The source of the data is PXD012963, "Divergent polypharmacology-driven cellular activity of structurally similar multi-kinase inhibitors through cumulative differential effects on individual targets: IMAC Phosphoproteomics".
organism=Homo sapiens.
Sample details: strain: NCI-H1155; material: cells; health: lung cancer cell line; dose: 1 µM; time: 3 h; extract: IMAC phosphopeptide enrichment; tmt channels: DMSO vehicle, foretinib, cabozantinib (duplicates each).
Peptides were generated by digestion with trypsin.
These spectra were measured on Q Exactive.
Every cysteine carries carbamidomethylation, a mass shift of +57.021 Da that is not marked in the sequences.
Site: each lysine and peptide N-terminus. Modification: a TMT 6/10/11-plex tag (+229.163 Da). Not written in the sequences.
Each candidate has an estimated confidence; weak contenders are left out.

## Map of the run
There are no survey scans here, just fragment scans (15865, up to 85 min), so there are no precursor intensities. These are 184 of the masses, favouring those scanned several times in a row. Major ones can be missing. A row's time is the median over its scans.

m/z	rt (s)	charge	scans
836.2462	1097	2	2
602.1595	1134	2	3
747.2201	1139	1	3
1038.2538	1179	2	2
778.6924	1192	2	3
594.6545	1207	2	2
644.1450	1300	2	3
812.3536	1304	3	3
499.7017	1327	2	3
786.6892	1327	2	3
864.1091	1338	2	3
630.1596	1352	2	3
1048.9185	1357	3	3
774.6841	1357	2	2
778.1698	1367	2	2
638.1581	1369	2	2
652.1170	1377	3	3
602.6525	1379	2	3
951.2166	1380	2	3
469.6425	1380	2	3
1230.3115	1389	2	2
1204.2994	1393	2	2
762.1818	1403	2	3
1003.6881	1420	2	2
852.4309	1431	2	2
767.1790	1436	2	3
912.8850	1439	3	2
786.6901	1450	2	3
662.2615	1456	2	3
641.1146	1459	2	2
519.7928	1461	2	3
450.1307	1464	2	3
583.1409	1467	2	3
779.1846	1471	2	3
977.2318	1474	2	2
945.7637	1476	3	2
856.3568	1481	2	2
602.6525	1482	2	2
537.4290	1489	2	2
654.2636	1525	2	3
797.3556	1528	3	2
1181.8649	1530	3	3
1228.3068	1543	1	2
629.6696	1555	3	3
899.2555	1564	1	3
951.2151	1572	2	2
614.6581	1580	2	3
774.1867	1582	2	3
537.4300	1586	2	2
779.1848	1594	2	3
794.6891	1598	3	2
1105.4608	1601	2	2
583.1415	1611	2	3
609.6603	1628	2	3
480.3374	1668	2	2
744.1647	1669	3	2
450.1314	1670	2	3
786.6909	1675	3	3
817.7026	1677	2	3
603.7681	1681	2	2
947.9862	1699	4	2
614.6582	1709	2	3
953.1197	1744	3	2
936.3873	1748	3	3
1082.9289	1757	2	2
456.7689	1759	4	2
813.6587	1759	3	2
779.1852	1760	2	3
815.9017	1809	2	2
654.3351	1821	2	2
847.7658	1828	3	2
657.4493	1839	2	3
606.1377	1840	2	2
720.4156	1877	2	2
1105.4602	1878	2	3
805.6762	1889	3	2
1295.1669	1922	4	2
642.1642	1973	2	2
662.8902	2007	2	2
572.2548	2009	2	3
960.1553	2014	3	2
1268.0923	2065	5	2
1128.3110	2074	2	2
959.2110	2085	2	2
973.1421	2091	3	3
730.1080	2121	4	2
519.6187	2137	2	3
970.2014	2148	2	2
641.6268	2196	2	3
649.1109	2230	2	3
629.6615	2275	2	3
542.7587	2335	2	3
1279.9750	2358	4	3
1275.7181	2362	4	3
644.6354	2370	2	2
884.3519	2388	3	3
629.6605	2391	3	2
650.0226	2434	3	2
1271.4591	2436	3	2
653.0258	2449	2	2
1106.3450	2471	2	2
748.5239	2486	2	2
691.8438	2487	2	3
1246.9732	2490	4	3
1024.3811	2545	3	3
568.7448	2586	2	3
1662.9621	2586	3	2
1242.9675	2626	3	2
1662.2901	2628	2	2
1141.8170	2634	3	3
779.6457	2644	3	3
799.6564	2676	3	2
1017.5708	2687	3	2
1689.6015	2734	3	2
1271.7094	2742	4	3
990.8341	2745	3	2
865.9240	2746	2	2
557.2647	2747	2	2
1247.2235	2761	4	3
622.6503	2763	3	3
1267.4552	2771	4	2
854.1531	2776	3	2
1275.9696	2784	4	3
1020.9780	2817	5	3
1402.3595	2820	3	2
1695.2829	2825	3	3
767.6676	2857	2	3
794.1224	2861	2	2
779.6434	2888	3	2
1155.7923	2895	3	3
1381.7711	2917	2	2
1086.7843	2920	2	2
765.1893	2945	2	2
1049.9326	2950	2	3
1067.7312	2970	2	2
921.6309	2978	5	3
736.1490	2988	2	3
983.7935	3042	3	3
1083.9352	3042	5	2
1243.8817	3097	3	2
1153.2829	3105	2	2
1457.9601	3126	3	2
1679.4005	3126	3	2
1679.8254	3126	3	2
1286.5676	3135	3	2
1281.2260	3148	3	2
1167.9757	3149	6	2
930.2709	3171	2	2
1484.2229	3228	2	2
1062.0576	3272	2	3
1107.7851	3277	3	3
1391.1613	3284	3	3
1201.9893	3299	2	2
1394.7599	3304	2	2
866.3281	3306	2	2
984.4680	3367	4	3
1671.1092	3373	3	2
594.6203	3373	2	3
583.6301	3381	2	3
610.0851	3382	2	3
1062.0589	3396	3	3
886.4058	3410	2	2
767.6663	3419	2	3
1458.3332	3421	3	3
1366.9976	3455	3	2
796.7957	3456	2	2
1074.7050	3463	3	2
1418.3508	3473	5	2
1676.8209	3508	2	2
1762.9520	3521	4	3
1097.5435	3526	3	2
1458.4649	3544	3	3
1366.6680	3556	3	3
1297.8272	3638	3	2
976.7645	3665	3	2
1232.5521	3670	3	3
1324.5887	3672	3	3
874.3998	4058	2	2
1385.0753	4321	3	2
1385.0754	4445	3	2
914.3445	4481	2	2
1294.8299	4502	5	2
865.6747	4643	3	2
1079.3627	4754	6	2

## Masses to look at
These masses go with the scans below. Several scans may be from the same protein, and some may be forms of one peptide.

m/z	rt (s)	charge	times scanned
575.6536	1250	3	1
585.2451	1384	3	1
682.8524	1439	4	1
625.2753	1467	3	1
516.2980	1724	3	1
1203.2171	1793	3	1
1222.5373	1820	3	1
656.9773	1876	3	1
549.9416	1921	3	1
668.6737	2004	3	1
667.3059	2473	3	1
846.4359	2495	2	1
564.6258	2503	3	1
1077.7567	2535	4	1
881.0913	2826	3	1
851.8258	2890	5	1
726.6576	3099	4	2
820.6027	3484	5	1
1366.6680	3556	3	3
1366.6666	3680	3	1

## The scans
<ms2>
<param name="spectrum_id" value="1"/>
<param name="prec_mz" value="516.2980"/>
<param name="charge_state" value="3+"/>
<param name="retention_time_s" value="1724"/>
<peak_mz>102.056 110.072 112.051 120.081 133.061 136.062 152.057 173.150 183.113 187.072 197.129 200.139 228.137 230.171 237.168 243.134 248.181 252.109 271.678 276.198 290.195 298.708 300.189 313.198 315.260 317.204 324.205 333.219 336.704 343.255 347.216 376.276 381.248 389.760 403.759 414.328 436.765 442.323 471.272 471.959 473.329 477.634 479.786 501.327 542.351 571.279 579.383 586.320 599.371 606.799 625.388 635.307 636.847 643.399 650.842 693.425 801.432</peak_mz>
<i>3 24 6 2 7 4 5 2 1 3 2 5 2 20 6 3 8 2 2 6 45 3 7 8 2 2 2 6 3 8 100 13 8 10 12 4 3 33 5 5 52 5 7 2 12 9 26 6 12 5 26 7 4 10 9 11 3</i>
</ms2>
Ion assignments:
110.072	immonium H
200.139	int NL-CO
228.137	int NL
230.171	cleaved tag
237.168	y2 2+
252.109	int HN
271.678	y3-H3PO4 2+
290.195	b3 2+
315.260	a1
343.255	b1
347.216	b4 2+
376.276	y1
403.759	b5 2+
414.328	a2
442.323	b2
473.329	y2
542.351	y3-H3PO4
579.383	b3
643.399	y4-H3PO4
693.425	b4
First choice: LVHNLTS(ph)PK
Posterior probability: 98%
Protein: Intermembrane lipid transfer protein VPS13B (VPS13B, Q7Z7G8)

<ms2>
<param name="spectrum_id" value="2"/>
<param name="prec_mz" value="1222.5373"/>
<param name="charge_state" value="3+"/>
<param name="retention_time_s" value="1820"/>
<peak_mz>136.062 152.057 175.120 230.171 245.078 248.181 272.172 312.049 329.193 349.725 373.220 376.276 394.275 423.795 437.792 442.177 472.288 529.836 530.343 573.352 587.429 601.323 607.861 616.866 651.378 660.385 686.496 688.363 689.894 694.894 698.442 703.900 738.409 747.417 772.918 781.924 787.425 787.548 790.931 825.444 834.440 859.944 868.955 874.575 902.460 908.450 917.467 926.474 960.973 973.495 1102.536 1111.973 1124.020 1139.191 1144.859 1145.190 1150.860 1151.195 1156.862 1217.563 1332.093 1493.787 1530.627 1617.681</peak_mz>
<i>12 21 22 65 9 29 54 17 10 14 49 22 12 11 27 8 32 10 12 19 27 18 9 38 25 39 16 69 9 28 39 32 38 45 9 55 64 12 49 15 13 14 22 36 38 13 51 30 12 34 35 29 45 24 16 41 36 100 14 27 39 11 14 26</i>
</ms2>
Ion assignments:
175.120	y1
230.171	cleaved tag
245.078	int DE
272.172	y2
373.220	y3
394.275	b3 2+
437.792	b4 2+
472.288	y4
529.836	b6 2+
573.352	b7 2+
587.429	b1
607.861	b8-H2O 2+
616.866	b8 2+
651.378	b9-H2O 2+
660.385	b9 2+
686.496	b2
688.363	y6
694.894	b10-H2O 2+
703.900	b10 2+
738.409	b11-H2O 2+
747.417	b11 2+
781.924	b12-H2O 2+
787.425	y7
787.548	b3
790.931	b12 2+
825.444	b13-H3PO4 2+
868.955	b14-H3PO4 2+
874.575	b4
902.460	y8
926.474	b15-H3PO4 2+
973.495	y9
1102.536	y10
1217.563	y11
1617.681	y15-H3PO4
First choice: KVTSPSSSSSSSS(ph)SDSES(ph)DDEADVSEVTPR selected as M+1
Posterior probability: 20%
Other candidates: KVTSPSSSSSSSSS(ph)DSES(ph)DDEADVSEVTPR selected as M+1 (20%); KVTSPSSSSSSS(ph)SSDSES(ph)DDEADVSEVTPR selected as M+1 (15%); KVTSPSSSSSS(ph)SSSDSES(ph)DDEADVSEVTPR selected as M+1 (10%)
The doubt is over which residue is modified.
Protein: Isoform 2 of NADH dehydrogenase [ubiquinone] flavoprotein 3, mitochondrial (NDUFV3, P56181-2), if the peptide is right

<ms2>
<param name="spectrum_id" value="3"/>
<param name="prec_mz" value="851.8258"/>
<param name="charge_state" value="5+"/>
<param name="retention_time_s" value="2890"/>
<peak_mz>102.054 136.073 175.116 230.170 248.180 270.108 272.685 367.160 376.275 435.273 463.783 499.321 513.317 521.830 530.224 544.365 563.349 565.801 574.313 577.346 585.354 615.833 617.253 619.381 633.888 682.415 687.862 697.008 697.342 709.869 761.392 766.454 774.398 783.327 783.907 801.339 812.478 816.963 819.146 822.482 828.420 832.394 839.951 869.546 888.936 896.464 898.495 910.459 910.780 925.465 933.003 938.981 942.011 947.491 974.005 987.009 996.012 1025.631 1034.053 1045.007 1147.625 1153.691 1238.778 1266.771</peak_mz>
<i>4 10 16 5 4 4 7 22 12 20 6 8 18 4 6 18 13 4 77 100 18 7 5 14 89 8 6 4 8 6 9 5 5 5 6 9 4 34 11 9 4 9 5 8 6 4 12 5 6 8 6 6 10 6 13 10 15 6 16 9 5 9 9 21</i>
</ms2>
Ion assignments:
136.073	immonium Y
175.116	y1
230.170	cleaved tag
270.108	int PGD
367.160	int PPGD
435.273	b6 2+
463.783	b7 2+
513.317	b8 2+
530.224	int PPGDY
565.801	y10-NH3 2+
574.313	y10 2+
577.346	b9 2+
615.833	y11-H3PO4 2+
617.253	int PPGDYS
633.888	b10 2+
682.415	b11 2+
697.008	y19 3+
697.342	y19 3+ iso1
709.869	y13-H3PO4 2+
816.963	b14 2+
832.394	y14 2+
839.951	y15-H3PO4 2+
869.546	b6
888.936	y15 2+
898.495	b15 2+
933.003	b16-H2O 2+
942.011	b16 2+
947.491	y18-H3PO4 2+
996.012	y19-H3PO4 2+
1025.631	b8
1034.053	b18-H3PO4 2+
1045.007	y19 2+
1147.625	y10
1153.691	b9
1238.778	a10
1266.771	b10
First choice: RVVLGDGVQLPPGDYSTT(ph)PGGTLFSTT(ph)PGGTRIIYDR selected as M+2
Posterior probability: 75%
Protein: Eukaryotic translation initiation factor 4E-binding protein 1 (EIF4EBP1, Q13541), if the peptide is right

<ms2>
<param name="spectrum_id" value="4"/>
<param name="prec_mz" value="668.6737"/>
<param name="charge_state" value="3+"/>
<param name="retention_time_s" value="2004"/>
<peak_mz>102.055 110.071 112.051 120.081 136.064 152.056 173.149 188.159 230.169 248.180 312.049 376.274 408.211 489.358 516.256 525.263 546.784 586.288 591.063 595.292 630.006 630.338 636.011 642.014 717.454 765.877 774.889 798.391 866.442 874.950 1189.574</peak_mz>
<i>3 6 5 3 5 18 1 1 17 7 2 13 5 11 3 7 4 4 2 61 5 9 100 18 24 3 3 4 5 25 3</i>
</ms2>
Ion assignments:
102.055	immonium E
120.081	immonium F
230.169	cleaved tag
376.274	y1
408.211	b5 2+
489.358	y2
516.256	b7-H2O 2+
525.263	b7 2+
586.288	y8-H2O 2+
595.292	y8 2+
636.011	precursor-H3PO4 3+
717.454	y4
765.877	b12-H3PO4 2+
798.391	b5-NH3
866.442	y5-H2O
1189.574	y8
First choice: QDRGEFSAS(ph)PMLK
Posterior probability: 70%
Other candidates: QDRGEFS(ph)ASPMLK (15%)
The doubt is over which residue is modified.
Protein: Serine/arginine repetitive matrix protein 2 (SRRM2, Q9UQ35)

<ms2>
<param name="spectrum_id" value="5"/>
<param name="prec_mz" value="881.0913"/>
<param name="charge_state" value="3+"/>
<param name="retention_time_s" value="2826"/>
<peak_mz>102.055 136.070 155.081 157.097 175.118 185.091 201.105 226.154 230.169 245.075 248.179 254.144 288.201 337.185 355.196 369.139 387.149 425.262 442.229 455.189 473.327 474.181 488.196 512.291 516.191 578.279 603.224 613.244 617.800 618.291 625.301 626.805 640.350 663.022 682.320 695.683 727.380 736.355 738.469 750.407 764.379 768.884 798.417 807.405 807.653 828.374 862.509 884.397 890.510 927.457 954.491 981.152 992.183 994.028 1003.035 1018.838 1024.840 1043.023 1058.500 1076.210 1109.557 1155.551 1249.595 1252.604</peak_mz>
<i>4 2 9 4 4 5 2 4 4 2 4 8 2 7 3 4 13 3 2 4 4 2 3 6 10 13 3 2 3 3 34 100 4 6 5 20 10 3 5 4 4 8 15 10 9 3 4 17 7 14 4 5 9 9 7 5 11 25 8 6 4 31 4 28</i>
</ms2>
Ion assignments:
102.055	immonium E
175.118	y1
230.169	cleaved tag
578.279	y11 2+
617.800	y12-H2O 2+
618.291	y12-NH3 2+
626.805	y12 2+
1058.500	y10
1155.551	y11
1252.604	y12
First choice: GGLMVSEMESHPPSQGPGDGERR selected as M+2
Posterior probability: 55%
Protein: Pre-mRNA-processing factor 40 homolog A (PRPF40A, O75400), if the peptide is right

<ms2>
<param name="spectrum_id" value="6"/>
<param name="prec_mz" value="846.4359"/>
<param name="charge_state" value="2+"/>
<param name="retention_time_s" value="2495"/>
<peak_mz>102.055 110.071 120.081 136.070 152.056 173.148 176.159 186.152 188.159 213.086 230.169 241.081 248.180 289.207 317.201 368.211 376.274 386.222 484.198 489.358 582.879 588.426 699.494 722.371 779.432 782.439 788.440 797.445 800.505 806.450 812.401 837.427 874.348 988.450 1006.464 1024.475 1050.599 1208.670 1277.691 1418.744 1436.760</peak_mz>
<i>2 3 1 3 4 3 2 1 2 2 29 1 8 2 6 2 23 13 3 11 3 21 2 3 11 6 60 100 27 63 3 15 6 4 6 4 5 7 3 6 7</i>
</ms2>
Ion assignments:
213.086	int PD
230.169	cleaved tag
289.207	a1
317.201	b1
376.274	y1
386.222	b2-H3PO4
484.198	b2
489.358	y2
588.426	y3
797.445	precursor-H3PO4 2+
800.505	y5
837.427	precursor-H2O 2+
874.348	b6-H2O
1006.464	b8-H3PO4
1050.599	y7
1208.670	y9
1277.691	y10-H3PO4
First choice: SS(ph)GTSYPDVLK
Posterior probability: 98%
Protein: Serine protease 1 (PRSS1, P00760, Bos taurus), a common contaminant

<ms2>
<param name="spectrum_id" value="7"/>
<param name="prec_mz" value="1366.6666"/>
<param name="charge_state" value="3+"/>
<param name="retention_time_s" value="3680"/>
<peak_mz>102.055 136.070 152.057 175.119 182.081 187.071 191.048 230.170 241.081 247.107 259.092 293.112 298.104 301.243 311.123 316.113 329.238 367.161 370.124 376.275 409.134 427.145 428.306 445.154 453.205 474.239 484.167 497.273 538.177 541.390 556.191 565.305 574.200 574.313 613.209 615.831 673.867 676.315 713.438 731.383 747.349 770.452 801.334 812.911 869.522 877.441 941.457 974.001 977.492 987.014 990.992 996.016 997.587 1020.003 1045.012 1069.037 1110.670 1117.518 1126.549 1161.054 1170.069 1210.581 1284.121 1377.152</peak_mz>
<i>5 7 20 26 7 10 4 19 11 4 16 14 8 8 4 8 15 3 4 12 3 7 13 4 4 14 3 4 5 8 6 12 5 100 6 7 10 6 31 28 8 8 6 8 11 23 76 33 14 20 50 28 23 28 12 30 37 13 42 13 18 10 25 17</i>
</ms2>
Ion assignments:
175.119	y1
230.170	cleaved tag
301.243	a1
329.238	b1
367.161	int PPGD
428.306	b2
453.205	y3
497.273	y8 2+
541.390	b3
565.305	y10-H2O 2+
574.313	y10 2+
615.831	y11-H3PO4 2+
713.438	b5
770.452	b6
869.522	b7
996.016	y19-H3PO4 2+
997.587	b8
1045.012	y19 2+
1110.670	b9
First choice: VVLGDGVQLPPGDYSTT(ph)PGGTLFSTT(ph)PGGTRIIYDR selected as M+1
Posterior probability: 50%
Other candidates: VVLGDGVQLPPGDYS(ph)TTPGGTLFSTT(ph)PGGTRIIYDR selected as M+1 (15%); VVLGDGVQLPPGDY(ph)STTPGGTLFSTT(ph)PGGTRIIYDR selected as M+1 (10%); VVLGDGVQLPPGDYST(ph)TPGGTLFSTT(ph)PGGTRIIYDR selected as M+1 (5%)
The doubt is over which residue is modified.
Protein: Eukaryotic translation initiation factor 4E-binding protein 1 (EIF4EBP1, Q13541), if the peptide is right

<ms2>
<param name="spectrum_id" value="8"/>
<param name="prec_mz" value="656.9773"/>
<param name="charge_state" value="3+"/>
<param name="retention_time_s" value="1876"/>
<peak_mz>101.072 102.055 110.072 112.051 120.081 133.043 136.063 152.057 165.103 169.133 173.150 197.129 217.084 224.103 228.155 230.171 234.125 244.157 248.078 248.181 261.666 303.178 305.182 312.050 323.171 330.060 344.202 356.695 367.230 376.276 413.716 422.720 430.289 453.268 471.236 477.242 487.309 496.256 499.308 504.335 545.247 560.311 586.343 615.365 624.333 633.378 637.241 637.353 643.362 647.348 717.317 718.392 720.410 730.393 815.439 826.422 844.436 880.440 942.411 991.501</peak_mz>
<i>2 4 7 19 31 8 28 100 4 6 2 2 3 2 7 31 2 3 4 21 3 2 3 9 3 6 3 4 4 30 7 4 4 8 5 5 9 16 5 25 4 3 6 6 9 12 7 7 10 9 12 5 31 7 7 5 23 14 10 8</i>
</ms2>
Ion assignments:
101.072	immonium Q
102.055	immonium E
120.081	immonium F
133.043	immonium C(cam)
230.171	cleaved tag
244.157	y2-NH3 2+
376.276	y1
430.289	b2
487.309	y2-NH3
499.308	b3-H3PO4
504.335	y2
586.343	b4-H3PO4
615.365	y3-H2O
633.378	y3
643.362	b5-H3PO4
720.410	y4
730.393	b6-H3PO4
844.436	b7-H3PO4
880.440	y5
942.411	b7
991.501	b8-H3PO4
First choice: SLS(ph)SGSNFCSEQK
Posterior probability: 60%
Other candidates: SLSS(ph)GSNFCSEQK (25%); SLSSGS(ph)NFCSEQK (5%); S(ph)LSSGSNFCSEQK (5%)
The doubt is over which residue is modified.
Protein: Methyl-CpG-binding domain protein 4 (MBD4, O95243)

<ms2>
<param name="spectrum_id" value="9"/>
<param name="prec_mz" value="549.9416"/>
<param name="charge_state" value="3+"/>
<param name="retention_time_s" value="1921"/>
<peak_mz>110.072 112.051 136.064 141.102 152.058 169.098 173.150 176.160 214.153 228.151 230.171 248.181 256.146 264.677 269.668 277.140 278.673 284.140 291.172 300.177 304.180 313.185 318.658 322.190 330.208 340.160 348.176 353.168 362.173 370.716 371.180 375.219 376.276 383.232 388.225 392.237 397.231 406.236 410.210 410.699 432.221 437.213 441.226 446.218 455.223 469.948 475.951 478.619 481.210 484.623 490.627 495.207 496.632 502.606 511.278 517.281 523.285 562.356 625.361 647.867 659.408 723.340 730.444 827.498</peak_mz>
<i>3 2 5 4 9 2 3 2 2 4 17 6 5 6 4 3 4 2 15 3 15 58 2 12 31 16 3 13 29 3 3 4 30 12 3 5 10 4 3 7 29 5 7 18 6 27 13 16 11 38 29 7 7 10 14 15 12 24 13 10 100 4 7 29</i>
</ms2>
Ion assignments:
228.151	b2-H3PO4 2+
230.171	cleaved tag
277.140	b2 2+
278.673	b3-H3PO4 2+
318.658	b3-H2O 2+
330.208	y3 2+
362.173	b4-H3PO4 2+
376.276	y1
410.699	b5-H3PO4 2+
446.218	b6-H3PO4 2+
495.207	b6 2+
517.281	precursor-H3PO4 3+
562.356	y2
659.408	y3
723.340	b4-H3PO4
730.444	y4
827.498	y5
First choice: S(ph)RTS(ph)PAPWK
Posterior probability: 85%
Other candidates: S(ph)RT(ph)SPAPWK (10%)
The doubt is over which residue is modified.
Protein: Serine/arginine repetitive matrix protein 2 (SRRM2, Q9UQ35)

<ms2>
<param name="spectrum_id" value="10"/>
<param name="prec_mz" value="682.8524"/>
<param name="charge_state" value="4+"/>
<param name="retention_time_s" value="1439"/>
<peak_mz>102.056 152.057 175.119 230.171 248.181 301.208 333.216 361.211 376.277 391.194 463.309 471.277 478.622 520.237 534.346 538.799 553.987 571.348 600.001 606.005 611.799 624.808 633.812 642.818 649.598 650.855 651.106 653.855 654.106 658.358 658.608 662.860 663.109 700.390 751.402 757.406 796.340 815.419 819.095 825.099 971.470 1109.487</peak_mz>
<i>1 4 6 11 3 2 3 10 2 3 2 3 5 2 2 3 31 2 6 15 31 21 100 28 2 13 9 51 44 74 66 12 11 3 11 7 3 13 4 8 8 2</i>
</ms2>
Ion assignments:
102.056	immonium E
230.171	cleaved tag
333.216	a1
361.211	b1
376.277	y1
463.309	y2
478.622	y9 3+
534.346	y3
538.799	y8 2+
553.987	y11 3+
571.348	b3
658.358	precursor-H3PO4 4+
658.608	precursor-H3PO4 4+ iso1
700.390	b4
815.419	b5
971.470	b7-H3PO4
First choice: MPIEDSS(ph)PEKGREEAASK
Posterior probability: 80%
Other candidates: MPIEDS(ph)SPEKGREEAASK (20%)
The doubt is over which residue is modified.
Protein: Nuclear receptor corepressor 1 (NCOR1, O75376)

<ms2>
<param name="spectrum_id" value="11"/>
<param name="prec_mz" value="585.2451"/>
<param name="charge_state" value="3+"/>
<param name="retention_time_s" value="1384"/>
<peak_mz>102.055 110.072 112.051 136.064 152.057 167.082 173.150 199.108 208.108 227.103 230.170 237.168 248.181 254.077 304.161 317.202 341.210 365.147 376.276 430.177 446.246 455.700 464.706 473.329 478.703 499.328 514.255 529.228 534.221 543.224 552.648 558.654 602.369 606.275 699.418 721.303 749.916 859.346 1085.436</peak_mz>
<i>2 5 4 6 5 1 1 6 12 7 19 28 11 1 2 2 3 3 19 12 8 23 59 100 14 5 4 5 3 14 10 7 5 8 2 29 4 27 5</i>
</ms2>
Ion assignments:
102.055	immonium E
199.108	int PE-CO
227.103	int PE
230.170	cleaved tag
237.168	y2 2+
317.202	b1
341.210	y4-H2O 2+
376.276	y1
446.246	b2
473.329	y2
602.369	y3
606.275	b3
699.418	y4
721.303	b4
First choice: SECDS(ph)S(ph)PEPK
Posterior probability: 99%
Protein: Serine/arginine repetitive matrix protein 2 (SRRM2, Q9UQ35)

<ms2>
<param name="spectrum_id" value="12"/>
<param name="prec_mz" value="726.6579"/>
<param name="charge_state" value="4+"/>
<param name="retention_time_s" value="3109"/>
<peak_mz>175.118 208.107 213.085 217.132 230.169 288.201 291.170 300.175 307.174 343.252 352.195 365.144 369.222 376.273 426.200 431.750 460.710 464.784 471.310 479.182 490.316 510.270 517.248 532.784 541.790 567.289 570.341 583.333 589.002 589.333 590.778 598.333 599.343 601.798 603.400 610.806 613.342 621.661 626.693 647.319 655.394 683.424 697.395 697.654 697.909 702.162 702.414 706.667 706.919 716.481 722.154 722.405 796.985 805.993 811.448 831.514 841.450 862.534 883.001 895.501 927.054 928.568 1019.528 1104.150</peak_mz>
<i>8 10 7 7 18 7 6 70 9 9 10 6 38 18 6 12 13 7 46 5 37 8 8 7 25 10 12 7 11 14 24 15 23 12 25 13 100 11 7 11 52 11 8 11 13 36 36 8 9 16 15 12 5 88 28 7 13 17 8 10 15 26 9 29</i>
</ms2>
Ion assignments:
213.085	int PD
230.169	cleaved tag
300.175	b4-H3PO4 2+
376.273	y1
426.200	b6 2+
460.710	b7-H2O 2+
464.784	y6 2+
490.316	y2
517.248	b8-H2O 2+
541.790	b9-H3PO4 2+
570.341	int PKD
590.778	b9 2+
598.333	b10-H3PO4 2+
599.343	b4-H3PO4
603.400	y3
621.661	b13 3+
647.319	b10 2+
683.424	int IPKD
702.162	precursor-H3PO4 4+
702.414	precursor-H3PO4 4+ iso1
716.481	y4
722.154	precursor-H2O 4+
722.405	precursor-NH3 4+
796.985	y10-H2O 2+
805.993	y10 2+
831.514	y5
862.534	y11 2+
883.001	b13-H3PO4 2+
895.501	int PKDLPD
927.054	y12 2+
928.568	y6
1104.150	y16 2+
First choice: RGSS(ph)PGSLEIPKDLPDILNK
Posterior probability: 95%
Other candidates: RGS(ph)SPGSLEIPKDLPDILNK (5%)
The doubt is over which residue is modified.
Protein: Ral GTPase-activating protein subunit alpha-1 (RALGAPA1, Q6GYQ0)

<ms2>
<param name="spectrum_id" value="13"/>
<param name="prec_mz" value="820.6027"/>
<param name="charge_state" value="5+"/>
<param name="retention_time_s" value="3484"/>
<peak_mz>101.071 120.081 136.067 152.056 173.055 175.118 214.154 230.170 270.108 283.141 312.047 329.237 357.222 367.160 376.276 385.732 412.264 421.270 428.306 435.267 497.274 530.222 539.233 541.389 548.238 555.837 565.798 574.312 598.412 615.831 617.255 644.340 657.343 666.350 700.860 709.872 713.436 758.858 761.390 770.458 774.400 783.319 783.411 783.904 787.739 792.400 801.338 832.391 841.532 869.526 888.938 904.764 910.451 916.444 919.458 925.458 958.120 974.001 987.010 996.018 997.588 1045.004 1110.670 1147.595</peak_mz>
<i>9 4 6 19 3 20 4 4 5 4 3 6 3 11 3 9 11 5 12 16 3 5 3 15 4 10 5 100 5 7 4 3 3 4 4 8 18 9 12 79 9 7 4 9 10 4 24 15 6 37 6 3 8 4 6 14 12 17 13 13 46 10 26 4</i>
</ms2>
Ion assignments:
101.071	immonium Q
120.081	immonium F
173.055	int GD
175.118	y1
230.170	cleaved tag
270.108	int PGD
329.237	b1
367.160	int PPGD
428.306	b2
497.274	y8 2+
530.222	int PPGDY
541.389	b3
565.798	y10-NH3 2+
574.312	y10 2+
598.412	b4
615.831	y11-H3PO4 2+
617.255	int PPGDYS
666.350	y12-H3PO4 2+
709.872	y13-H3PO4 2+
713.436	b5
758.858	y13 2+
770.458	b6
783.411	y14-H3PO4 2+
832.391	y14 2+
841.532	a7
869.526	b7
888.938	y15 2+
996.018	y19-H3PO4 2+
997.588	b8
1045.004	y19 2+
1110.670	b9
First choice: VVLGDGVQLPPGDYSTT(ph)PGGTLFSTT(ph)PGGTRIIYDR selected as M+2
Posterior probability: 55%
Other candidates: VVLGDGVQLPPGDYS(ph)TTPGGTLFSTT(ph)PGGTRIIYDR selected as M+2 (20%); VVLGDGVQLPPGDY(ph)STTPGGTLFSTT(ph)PGGTRIIYDR selected as M+2 (10%); VVLGDGVQLPPGDYST(ph)TPGGTLFSTT(ph)PGGTRIIYDR selected as M+2 (5%)
The doubt is over which residue is modified.
Protein: Eukaryotic translation initiation factor 4E-binding protein 1 (EIF4EBP1, Q13541)

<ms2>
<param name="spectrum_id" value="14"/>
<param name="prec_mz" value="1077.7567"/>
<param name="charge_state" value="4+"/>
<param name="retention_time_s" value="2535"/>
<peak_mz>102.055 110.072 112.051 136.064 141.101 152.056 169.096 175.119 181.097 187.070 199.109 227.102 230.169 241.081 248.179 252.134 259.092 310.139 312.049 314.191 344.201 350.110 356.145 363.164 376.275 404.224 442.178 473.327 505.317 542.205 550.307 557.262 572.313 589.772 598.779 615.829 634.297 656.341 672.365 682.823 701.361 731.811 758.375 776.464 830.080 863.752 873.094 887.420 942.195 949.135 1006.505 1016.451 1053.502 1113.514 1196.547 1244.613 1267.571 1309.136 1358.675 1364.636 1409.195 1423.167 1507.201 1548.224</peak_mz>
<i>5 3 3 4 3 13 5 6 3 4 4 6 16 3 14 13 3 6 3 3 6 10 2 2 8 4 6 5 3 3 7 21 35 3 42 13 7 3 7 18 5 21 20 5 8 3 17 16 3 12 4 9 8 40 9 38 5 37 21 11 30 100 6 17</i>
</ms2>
Ion assignments:
102.055	immonium E
141.101	int PA-CO
169.096	int PA
175.119	y1
187.070	int EG
199.109	int PE-CO
227.102	int PE
230.169	cleaved tag
241.081	int EE-H2O
259.092	int EE
350.110	int PAT(ph)
356.145	int PEE
363.164	int QFS
404.224	y3
542.205	int PEEGE
550.307	b7 2+
557.262	y10 2+
572.313	y5
598.779	y11-H3PO4 2+
615.829	b8 2+
634.297	y12-H3PO4 2+
672.365	b9 2+
682.823	y13-H3PO4 2+
701.361	y6
731.811	y13 2+
758.375	y7
776.464	b4
830.080	b19 3+
873.094	b20 3+
887.420	y8
949.135	b22 3+
1016.451	y9
1113.514	y10
1196.547	y11-H3PO4
1244.613	b19 2+
1267.571	y12-H3PO4
1309.136	b20 2+
1358.675	b21 2+
1364.636	y13-H3PO4
First choice: RYVQPPEMIGPMRPEQFSDEVEPAT(ph)PEEGEPATQR selected as M+1
Posterior probability: 90%

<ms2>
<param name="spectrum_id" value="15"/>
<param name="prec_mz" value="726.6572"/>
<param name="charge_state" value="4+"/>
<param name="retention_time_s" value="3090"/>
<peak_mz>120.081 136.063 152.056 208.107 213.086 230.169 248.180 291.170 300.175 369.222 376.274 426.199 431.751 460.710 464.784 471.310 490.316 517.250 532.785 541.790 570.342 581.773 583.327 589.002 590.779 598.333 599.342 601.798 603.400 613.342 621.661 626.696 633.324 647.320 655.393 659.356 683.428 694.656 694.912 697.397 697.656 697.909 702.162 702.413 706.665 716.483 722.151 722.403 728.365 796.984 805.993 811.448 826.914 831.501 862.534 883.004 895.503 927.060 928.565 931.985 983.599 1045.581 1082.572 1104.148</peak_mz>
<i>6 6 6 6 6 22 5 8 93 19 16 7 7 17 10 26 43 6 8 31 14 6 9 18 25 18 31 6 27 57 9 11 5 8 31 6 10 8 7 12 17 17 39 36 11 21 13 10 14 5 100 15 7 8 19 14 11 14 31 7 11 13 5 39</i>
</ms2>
The same precursor as scan 12 and at about the same time. Recurring here: that scan's y4, y5, y6, y6 2+, y10 2+, y11 2+, y12 2+ and y16 2+.
Ion assignments:
213.086	int PD
230.169	cleaved tag
300.175	b4-H3PO4 2+
376.274	y1
426.199	b6 2+
460.710	b7-H2O 2+
464.784	y6 2+
490.316	y2
517.250	b8-H2O 2+
541.790	b9-H3PO4 2+
570.342	int PKD
581.773	b9-H2O 2+
590.779	b9 2+
598.333	b10-H3PO4 2+
599.342	b4-H3PO4
603.400	y3
621.661	b13 3+
647.320	b10 2+
659.356	b14 3+
683.428	int IPKD
702.162	precursor-H3PO4 4+
702.413	precursor-H3PO4 4+ iso1
716.483	y4
722.151	precursor-H2O 4+
722.403	precursor-NH3 4+
796.984	y10-H2O 2+
805.993	y10 2+
831.501	y5
862.534	y11 2+
883.004	b13-H3PO4 2+
895.503	int PKDLPD
927.060	y12 2+
928.565	y6
931.985	b13 2+
983.599	y13 2+
1045.581	b16-H3PO4 2+
1082.572	b9-H3PO4
1104.148	y16 2+
First choice: RGSS(ph)PGSLEIPKDLPDILNK
Posterior probability: 95%
Other candidates: RGS(ph)SPGSLEIPKDLPDILNK (5%)
The doubt is over which residue is modified.
Protein: Ral GTPase-activating protein subunit alpha-1 (RALGAPA1, Q6GYQ0)

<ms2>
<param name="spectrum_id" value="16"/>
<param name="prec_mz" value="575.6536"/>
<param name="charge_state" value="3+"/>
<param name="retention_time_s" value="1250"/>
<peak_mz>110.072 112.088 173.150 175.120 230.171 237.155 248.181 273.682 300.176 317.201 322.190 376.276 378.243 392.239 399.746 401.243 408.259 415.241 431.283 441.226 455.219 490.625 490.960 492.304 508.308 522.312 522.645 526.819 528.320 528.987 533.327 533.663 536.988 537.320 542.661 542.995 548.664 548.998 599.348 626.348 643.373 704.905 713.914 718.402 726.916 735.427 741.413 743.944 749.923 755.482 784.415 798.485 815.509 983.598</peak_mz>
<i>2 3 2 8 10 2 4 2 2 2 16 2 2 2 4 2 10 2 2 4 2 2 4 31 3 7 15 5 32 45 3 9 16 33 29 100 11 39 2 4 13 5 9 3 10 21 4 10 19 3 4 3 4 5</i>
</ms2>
Ion assignments:
112.088	immonium R-NH3
175.120	y1
230.171	cleaved tag
237.155	b2 2+
317.201	b1
322.190	b4-H3PO4 2+
399.746	y4-NH3 2+
408.259	y4 2+
455.219	b6 2+
492.304	y6 2+
526.819	y7-H3PO4 2+
542.661	precursor-H3PO4 3+
542.995	precursor-H3PO4 3+ iso1
643.373	b4-H3PO4
798.485	y4-NH3
815.509	y4
983.598	y6
First choice: SRTS(ph)PAPWKR selected as M+1
Posterior probability: 55%
Protein: Serine/arginine repetitive matrix protein 2 (SRRM2, Q9UQ35), if the peptide is right

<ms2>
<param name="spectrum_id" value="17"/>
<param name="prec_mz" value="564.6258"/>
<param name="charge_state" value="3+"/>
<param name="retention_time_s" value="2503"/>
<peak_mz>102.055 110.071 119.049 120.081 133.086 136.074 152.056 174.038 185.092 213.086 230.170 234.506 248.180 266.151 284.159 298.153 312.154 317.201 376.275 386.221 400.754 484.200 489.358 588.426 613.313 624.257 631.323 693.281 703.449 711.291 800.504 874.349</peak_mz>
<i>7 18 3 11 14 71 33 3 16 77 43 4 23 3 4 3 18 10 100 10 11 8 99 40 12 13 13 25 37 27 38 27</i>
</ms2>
The same neutral mass as scan 6, at another charge and at about the same time. Recurring here: that scan's b1, b2, y1, y2, y3 and y5.
Ion assignments:
136.074	immonium Y
185.092	int PD-CO
213.086	int PD
230.170	cleaved tag
312.154	int PDV
317.201	b1
376.275	y1
386.221	b2-H3PO4
400.754	y5 2+
484.200	b2
489.358	y2
588.426	y3
624.257	b4-H2O
631.323	b5-H3PO4
703.449	y4
711.291	b5-H2O
800.504	y5
874.349	b6-H2O
First choice: SS(ph)GTSYPDVLK
Posterior probability: 95%
Protein: Serine protease 1 (PRSS1, P00760, Bos taurus), a common contaminant

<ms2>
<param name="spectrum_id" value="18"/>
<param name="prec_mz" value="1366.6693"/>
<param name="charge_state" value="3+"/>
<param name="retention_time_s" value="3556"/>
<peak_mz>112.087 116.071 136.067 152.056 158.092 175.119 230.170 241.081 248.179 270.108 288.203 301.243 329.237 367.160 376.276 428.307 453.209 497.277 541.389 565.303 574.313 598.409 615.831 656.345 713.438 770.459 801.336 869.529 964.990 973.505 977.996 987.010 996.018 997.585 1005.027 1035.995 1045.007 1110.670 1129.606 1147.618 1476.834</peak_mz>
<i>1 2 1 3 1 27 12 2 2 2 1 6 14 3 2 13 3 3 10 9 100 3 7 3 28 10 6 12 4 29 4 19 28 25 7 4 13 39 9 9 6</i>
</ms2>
Ion assignments:
112.087	immonium R-NH3
158.092	y1-NH3
175.119	y1
230.170	cleaved tag
270.108	int PGD
301.243	a1
329.237	b1
367.160	int PPGD
428.307	b2
453.209	y3
497.277	y8 2+
541.389	b3
565.303	y10-H2O 2+
574.313	y10 2+
598.409	b4
615.831	y11-H3PO4 2+
713.438	b5
770.459	b6
869.529	b7
996.018	y19-H3PO4 2+
997.585	b8
1035.995	y19-H2O 2+
1045.007	y19 2+
1110.670	b9
1129.606	y10-H2O
1147.618	y10
1476.834	b13
First choice: VVLGDGVQLPPGDYSTT(ph)PGGTLFSTT(ph)PGGTRIIYDR selected as M+1
Posterior probability: 60%
Other candidates: VVLGDGVQLPPGDYS(ph)TTPGGTLFSTT(ph)PGGTRIIYDR selected as M+1 (15%)
The doubt is over which residue is modified.
Protein: Eukaryotic translation initiation factor 4E-binding protein 1 (EIF4EBP1, Q13541), if the peptide is right

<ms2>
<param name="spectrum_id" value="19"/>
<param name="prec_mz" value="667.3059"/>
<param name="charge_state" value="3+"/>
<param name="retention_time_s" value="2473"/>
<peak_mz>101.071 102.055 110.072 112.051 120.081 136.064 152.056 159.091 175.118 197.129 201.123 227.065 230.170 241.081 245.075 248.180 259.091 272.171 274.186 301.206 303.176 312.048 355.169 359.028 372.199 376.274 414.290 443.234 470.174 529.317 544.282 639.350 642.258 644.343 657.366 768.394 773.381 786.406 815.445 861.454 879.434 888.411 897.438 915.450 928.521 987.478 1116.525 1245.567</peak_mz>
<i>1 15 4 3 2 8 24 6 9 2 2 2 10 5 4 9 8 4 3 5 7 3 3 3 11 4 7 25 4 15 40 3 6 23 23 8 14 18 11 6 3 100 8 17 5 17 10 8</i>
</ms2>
Ion assignments:
101.071	immonium Q
102.055	immonium E
175.118	y1
227.065	int DE-H2O
230.170	cleaved tag
241.081	int EE-H2O
245.075	int DE
259.091	int EE
301.206	b1
303.176	y2
372.199	y3-H3PO4
414.290	b2
443.234	y4-H3PO4
470.174	y3
529.317	b3
544.282	y5-H3PO4
642.258	y5
644.343	b4
657.366	y6-H3PO4
773.381	b5
786.406	y7-H3PO4
888.411	b6
915.450	y8-H3PO4
987.478	b7
1116.525	b8
1245.567	b9
First choice: ALDDEDVEELTAS(ph)QR
Posterior probability: 99%
Protein: DNA replication licensing factor MCM2 (MCM2, P49736)

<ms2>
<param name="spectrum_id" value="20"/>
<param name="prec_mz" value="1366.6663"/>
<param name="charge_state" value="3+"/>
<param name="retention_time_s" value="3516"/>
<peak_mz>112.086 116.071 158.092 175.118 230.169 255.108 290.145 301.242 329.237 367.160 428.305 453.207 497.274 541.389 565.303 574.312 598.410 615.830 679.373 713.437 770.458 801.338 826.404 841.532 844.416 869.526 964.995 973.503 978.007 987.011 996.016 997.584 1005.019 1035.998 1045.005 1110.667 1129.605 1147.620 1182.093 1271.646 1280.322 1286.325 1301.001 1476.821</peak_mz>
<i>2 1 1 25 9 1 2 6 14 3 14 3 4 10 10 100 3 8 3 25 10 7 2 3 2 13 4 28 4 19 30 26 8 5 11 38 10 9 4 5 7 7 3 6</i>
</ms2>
Ion assignments:
112.086	immonium R-NH3
158.092	y1-NH3
175.118	y1
230.169	cleaved tag
290.145	y2
301.242	a1
329.237	b1
367.160	int PPGD
428.305	b2
453.207	y3
497.274	y8 2+
541.389	b3
565.303	y10-H2O 2+
574.312	y10 2+
598.410	b4
615.830	y11-H3PO4 2+
679.373	y5
713.437	b5
770.458	b6
841.532	a7
869.526	b7
996.016	y19-H3PO4 2+
997.584	b8
1035.998	y19-H2O 2+
1045.005	y19 2+
1110.667	b9
1129.605	y10-H2O
1147.620	y10
1476.821	b13
First choice: VVLGDGVQLPPGDYSTT(ph)PGGTLFSTT(ph)PGGTRIIYDR selected as M+1
Posterior probability: 60%
Other candidates: VVLGDGVQLPPGDYS(ph)TTPGGTLFSTT(ph)PGGTRIIYDR selected as M+1 (15%)
The doubt is over which residue is modified.
Protein: Eukaryotic translation initiation factor 4E-binding protein 1 (EIF4EBP1, Q13541), if the peptide is right

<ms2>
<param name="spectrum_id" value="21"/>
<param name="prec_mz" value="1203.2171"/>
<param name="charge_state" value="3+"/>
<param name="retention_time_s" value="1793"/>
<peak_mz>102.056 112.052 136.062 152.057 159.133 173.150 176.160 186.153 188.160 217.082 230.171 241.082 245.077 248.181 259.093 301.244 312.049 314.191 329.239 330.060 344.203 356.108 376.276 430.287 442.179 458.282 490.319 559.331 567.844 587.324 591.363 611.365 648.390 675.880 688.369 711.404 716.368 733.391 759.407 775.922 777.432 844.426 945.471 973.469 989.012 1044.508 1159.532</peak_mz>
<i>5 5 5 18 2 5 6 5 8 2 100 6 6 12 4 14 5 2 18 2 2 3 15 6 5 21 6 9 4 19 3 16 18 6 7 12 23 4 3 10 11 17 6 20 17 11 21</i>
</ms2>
Ion assignments:
102.056	immonium E
217.082	int ES
230.171	cleaved tag
241.082	int EE-H2O
245.077	int DE
259.093	int EE
301.244	a1
329.239	b1
376.276	y1
430.287	a2
458.282	b2
490.319	y2
559.331	a3
567.844	y6 2+
587.324	b3
591.363	y3
611.365	y7 2+
648.390	y4
675.880	y8 2+
688.369	a4
711.404	y9 2+
716.368	b4
775.922	y10 2+
777.432	y5
844.426	b5
945.471	a6
973.469	b6
989.012	y14-H3PO4 2+
1044.508	b7
1159.532	b8
First choice: VEEEQEADEEDVS(ph)EEEAESKEGTNK selected as M+1
Posterior probability: 80%
Other candidates: VEEEQEADEEDVSEEEAES(ph)KEGTNK selected as M+1 (20%)
The doubt is over which residue is modified.
Protein: Thioredoxin-related transmembrane protein 1 (TMX1, Q9H3N1)

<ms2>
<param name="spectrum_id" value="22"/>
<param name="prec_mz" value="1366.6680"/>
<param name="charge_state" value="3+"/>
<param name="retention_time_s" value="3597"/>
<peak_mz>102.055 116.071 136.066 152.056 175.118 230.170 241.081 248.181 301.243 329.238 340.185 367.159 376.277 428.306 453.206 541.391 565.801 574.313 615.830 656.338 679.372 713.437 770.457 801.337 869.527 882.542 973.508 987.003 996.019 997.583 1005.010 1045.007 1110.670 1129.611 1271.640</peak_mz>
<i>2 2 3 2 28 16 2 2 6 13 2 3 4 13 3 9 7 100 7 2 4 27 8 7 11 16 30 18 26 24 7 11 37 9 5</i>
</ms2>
Ion assignments:
175.118	y1
230.170	cleaved tag
301.243	a1
329.238	b1
367.159	int PPGD
428.306	b2
453.206	y3
541.391	b3
565.801	y10-NH3 2+
574.313	y10 2+
615.830	y11-H3PO4 2+
679.372	y5
713.437	b5
770.457	b6
869.527	b7
996.019	y19-H3PO4 2+
997.583	b8
1045.007	y19 2+
1110.670	b9
1129.611	y10-H2O
First choice: VVLGDGVQLPPGDYSTT(ph)PGGTLFSTT(ph)PGGTRIIYDR selected as M+1
Posterior probability: 55%
Other candidates: VVLGDGVQLPPGDYS(ph)TTPGGTLFSTT(ph)PGGTRIIYDR selected as M+1 (10%); VVLGDGVQLPPGDY(ph)STTPGGTLFSTT(ph)PGGTRIIYDR selected as M+1 (5%)
The doubt is over which residue is modified.
Protein: Eukaryotic translation initiation factor 4E-binding protein 1 (EIF4EBP1, Q13541), if the peptide is right

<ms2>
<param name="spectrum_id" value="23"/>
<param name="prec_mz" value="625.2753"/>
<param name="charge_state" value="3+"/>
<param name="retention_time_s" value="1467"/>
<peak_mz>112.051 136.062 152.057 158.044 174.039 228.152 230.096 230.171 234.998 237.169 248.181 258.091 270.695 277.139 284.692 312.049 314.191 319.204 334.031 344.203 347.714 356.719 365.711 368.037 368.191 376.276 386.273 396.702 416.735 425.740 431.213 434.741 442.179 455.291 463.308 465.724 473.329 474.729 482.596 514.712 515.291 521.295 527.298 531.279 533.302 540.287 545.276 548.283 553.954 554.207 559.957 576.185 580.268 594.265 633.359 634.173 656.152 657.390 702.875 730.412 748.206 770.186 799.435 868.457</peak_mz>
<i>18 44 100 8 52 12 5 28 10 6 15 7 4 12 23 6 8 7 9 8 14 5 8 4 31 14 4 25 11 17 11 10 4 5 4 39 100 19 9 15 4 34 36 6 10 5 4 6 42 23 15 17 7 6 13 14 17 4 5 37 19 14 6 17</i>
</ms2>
Ion assignments:
228.152	b2-H3PO4 2+
230.171	cleaved tag
237.169	y2 2+
277.139	b2 2+
284.692	b3-H3PO4 2+
365.711	y4 2+
368.191	b4-H3PO4 2+
376.276	y1
386.273	b1
396.702	b5-H3PO4 2+
455.291	b2-H3PO4
473.329	y2
633.359	y3
730.412	y4
799.435	y5-H3PO4
First choice: RS(ph)LS(ph)GSS(ph)PCPK
Posterior probability: 85%
Other candidates: RS(ph)LS(ph)GS(ph)SPCPK (10%)
The doubt is over which residue is modified.
Protein: Serine/arginine repetitive matrix protein 2 (SRRM2, Q9UQ35)

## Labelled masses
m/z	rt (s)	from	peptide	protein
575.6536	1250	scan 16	SRTS(ph)PAPWKR selected as M+1 (uncertain)	SRRM2, if the peptide is right
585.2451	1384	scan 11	SECDS(ph)S(ph)PEPK	SRRM2
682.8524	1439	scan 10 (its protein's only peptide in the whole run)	MPIEDSS(ph)PEKGREEAASK (site uncertain)	NCOR1 (rests on one peptide)
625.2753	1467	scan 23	RS(ph)LS(ph)GSS(ph)PCPK (site uncertain)	SRRM2
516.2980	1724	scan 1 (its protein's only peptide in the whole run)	LVHNLTS(ph)PK	VPS13B (rests on one peptide)
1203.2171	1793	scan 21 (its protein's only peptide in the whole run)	VEEEQEADEEDVS(ph)EEEAESKEGTNK selected as M+1 (site uncertain)	TMX1 (rests on one peptide)
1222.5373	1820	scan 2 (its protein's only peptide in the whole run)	KVTSPSSSSSSSS(ph)SDSES(ph)DDEADVSEVTPR selected as M+1 (only a guess)	NDUFV3, if the peptide is right (rests on one peptide)
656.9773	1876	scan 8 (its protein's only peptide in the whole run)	SLS(ph)SGSNFCSEQK (site uncertain)	MBD4 (rests on one peptide)
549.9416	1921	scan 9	S(ph)RTS(ph)PAPWK (site uncertain)	SRRM2
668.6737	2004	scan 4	QDRGEFSAS(ph)PMLK (site uncertain)	SRRM2
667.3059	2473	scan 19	ALDDEDVEELTAS(ph)QR	MCM2
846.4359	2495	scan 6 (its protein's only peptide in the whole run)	SS(ph)GTSYPDVLK	PRSS1 of Bos taurus, a contaminant (rests on one peptide)
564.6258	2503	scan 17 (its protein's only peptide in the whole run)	SS(ph)GTSYPDVLK	PRSS1 of Bos taurus, a contaminant (rests on one peptide)
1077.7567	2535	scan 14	RYVQPPEMIGPMRPEQFSDEVEPAT(ph)PEEGEPATQR selected as M+1	-
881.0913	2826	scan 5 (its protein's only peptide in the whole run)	GGLMVSEMESHPPSQGPGDGERR selected as M+2 (uncertain)	PRPF40A, if the peptide is right (rests on one peptide)
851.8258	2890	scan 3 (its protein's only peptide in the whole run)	RVVLGDGVQLPPGDYSTT(ph)PGGTLFSTT(ph)PGGTRIIYDR selected as M+2 (uncertain)	EIF4EBP1, if the peptide is right (rests on one peptide)
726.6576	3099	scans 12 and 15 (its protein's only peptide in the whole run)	RGSS(ph)PGSLEIPKDLPDILNK (site uncertain)	RALGAPA1 (rests on one peptide)
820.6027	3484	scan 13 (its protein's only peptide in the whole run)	VVLGDGVQLPPGDYSTT(ph)PGGTLFSTT(ph)PGGTRIIYDR selected as M+2 (site uncertain)	EIF4EBP1 (rests on one peptide)
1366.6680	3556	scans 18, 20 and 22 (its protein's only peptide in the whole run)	VVLGDGVQLPPGDYSTT(ph)PGGTLFSTT(ph)PGGTRIIYDR selected as M+1 (uncertain)	EIF4EBP1, if the peptide is right (rests on one peptide)
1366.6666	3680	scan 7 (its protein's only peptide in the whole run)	VVLGDGVQLPPGDYSTT(ph)PGGTLFSTT(ph)PGGTRIIYDR selected as M+1 (only a guess)	EIF4EBP1, if the peptide is right (rests on one peptide)

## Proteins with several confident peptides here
- Scans 4, 9, 11 and 23: 4 peptides of Serine/arginine repetitive matrix protein 2 (SRRM2, Q9UQ35). These scans cover residues 777-787, 1116-1128, 1478-1487 and 1854-1862 of its 2752 residues. Scan 16 may belong here too.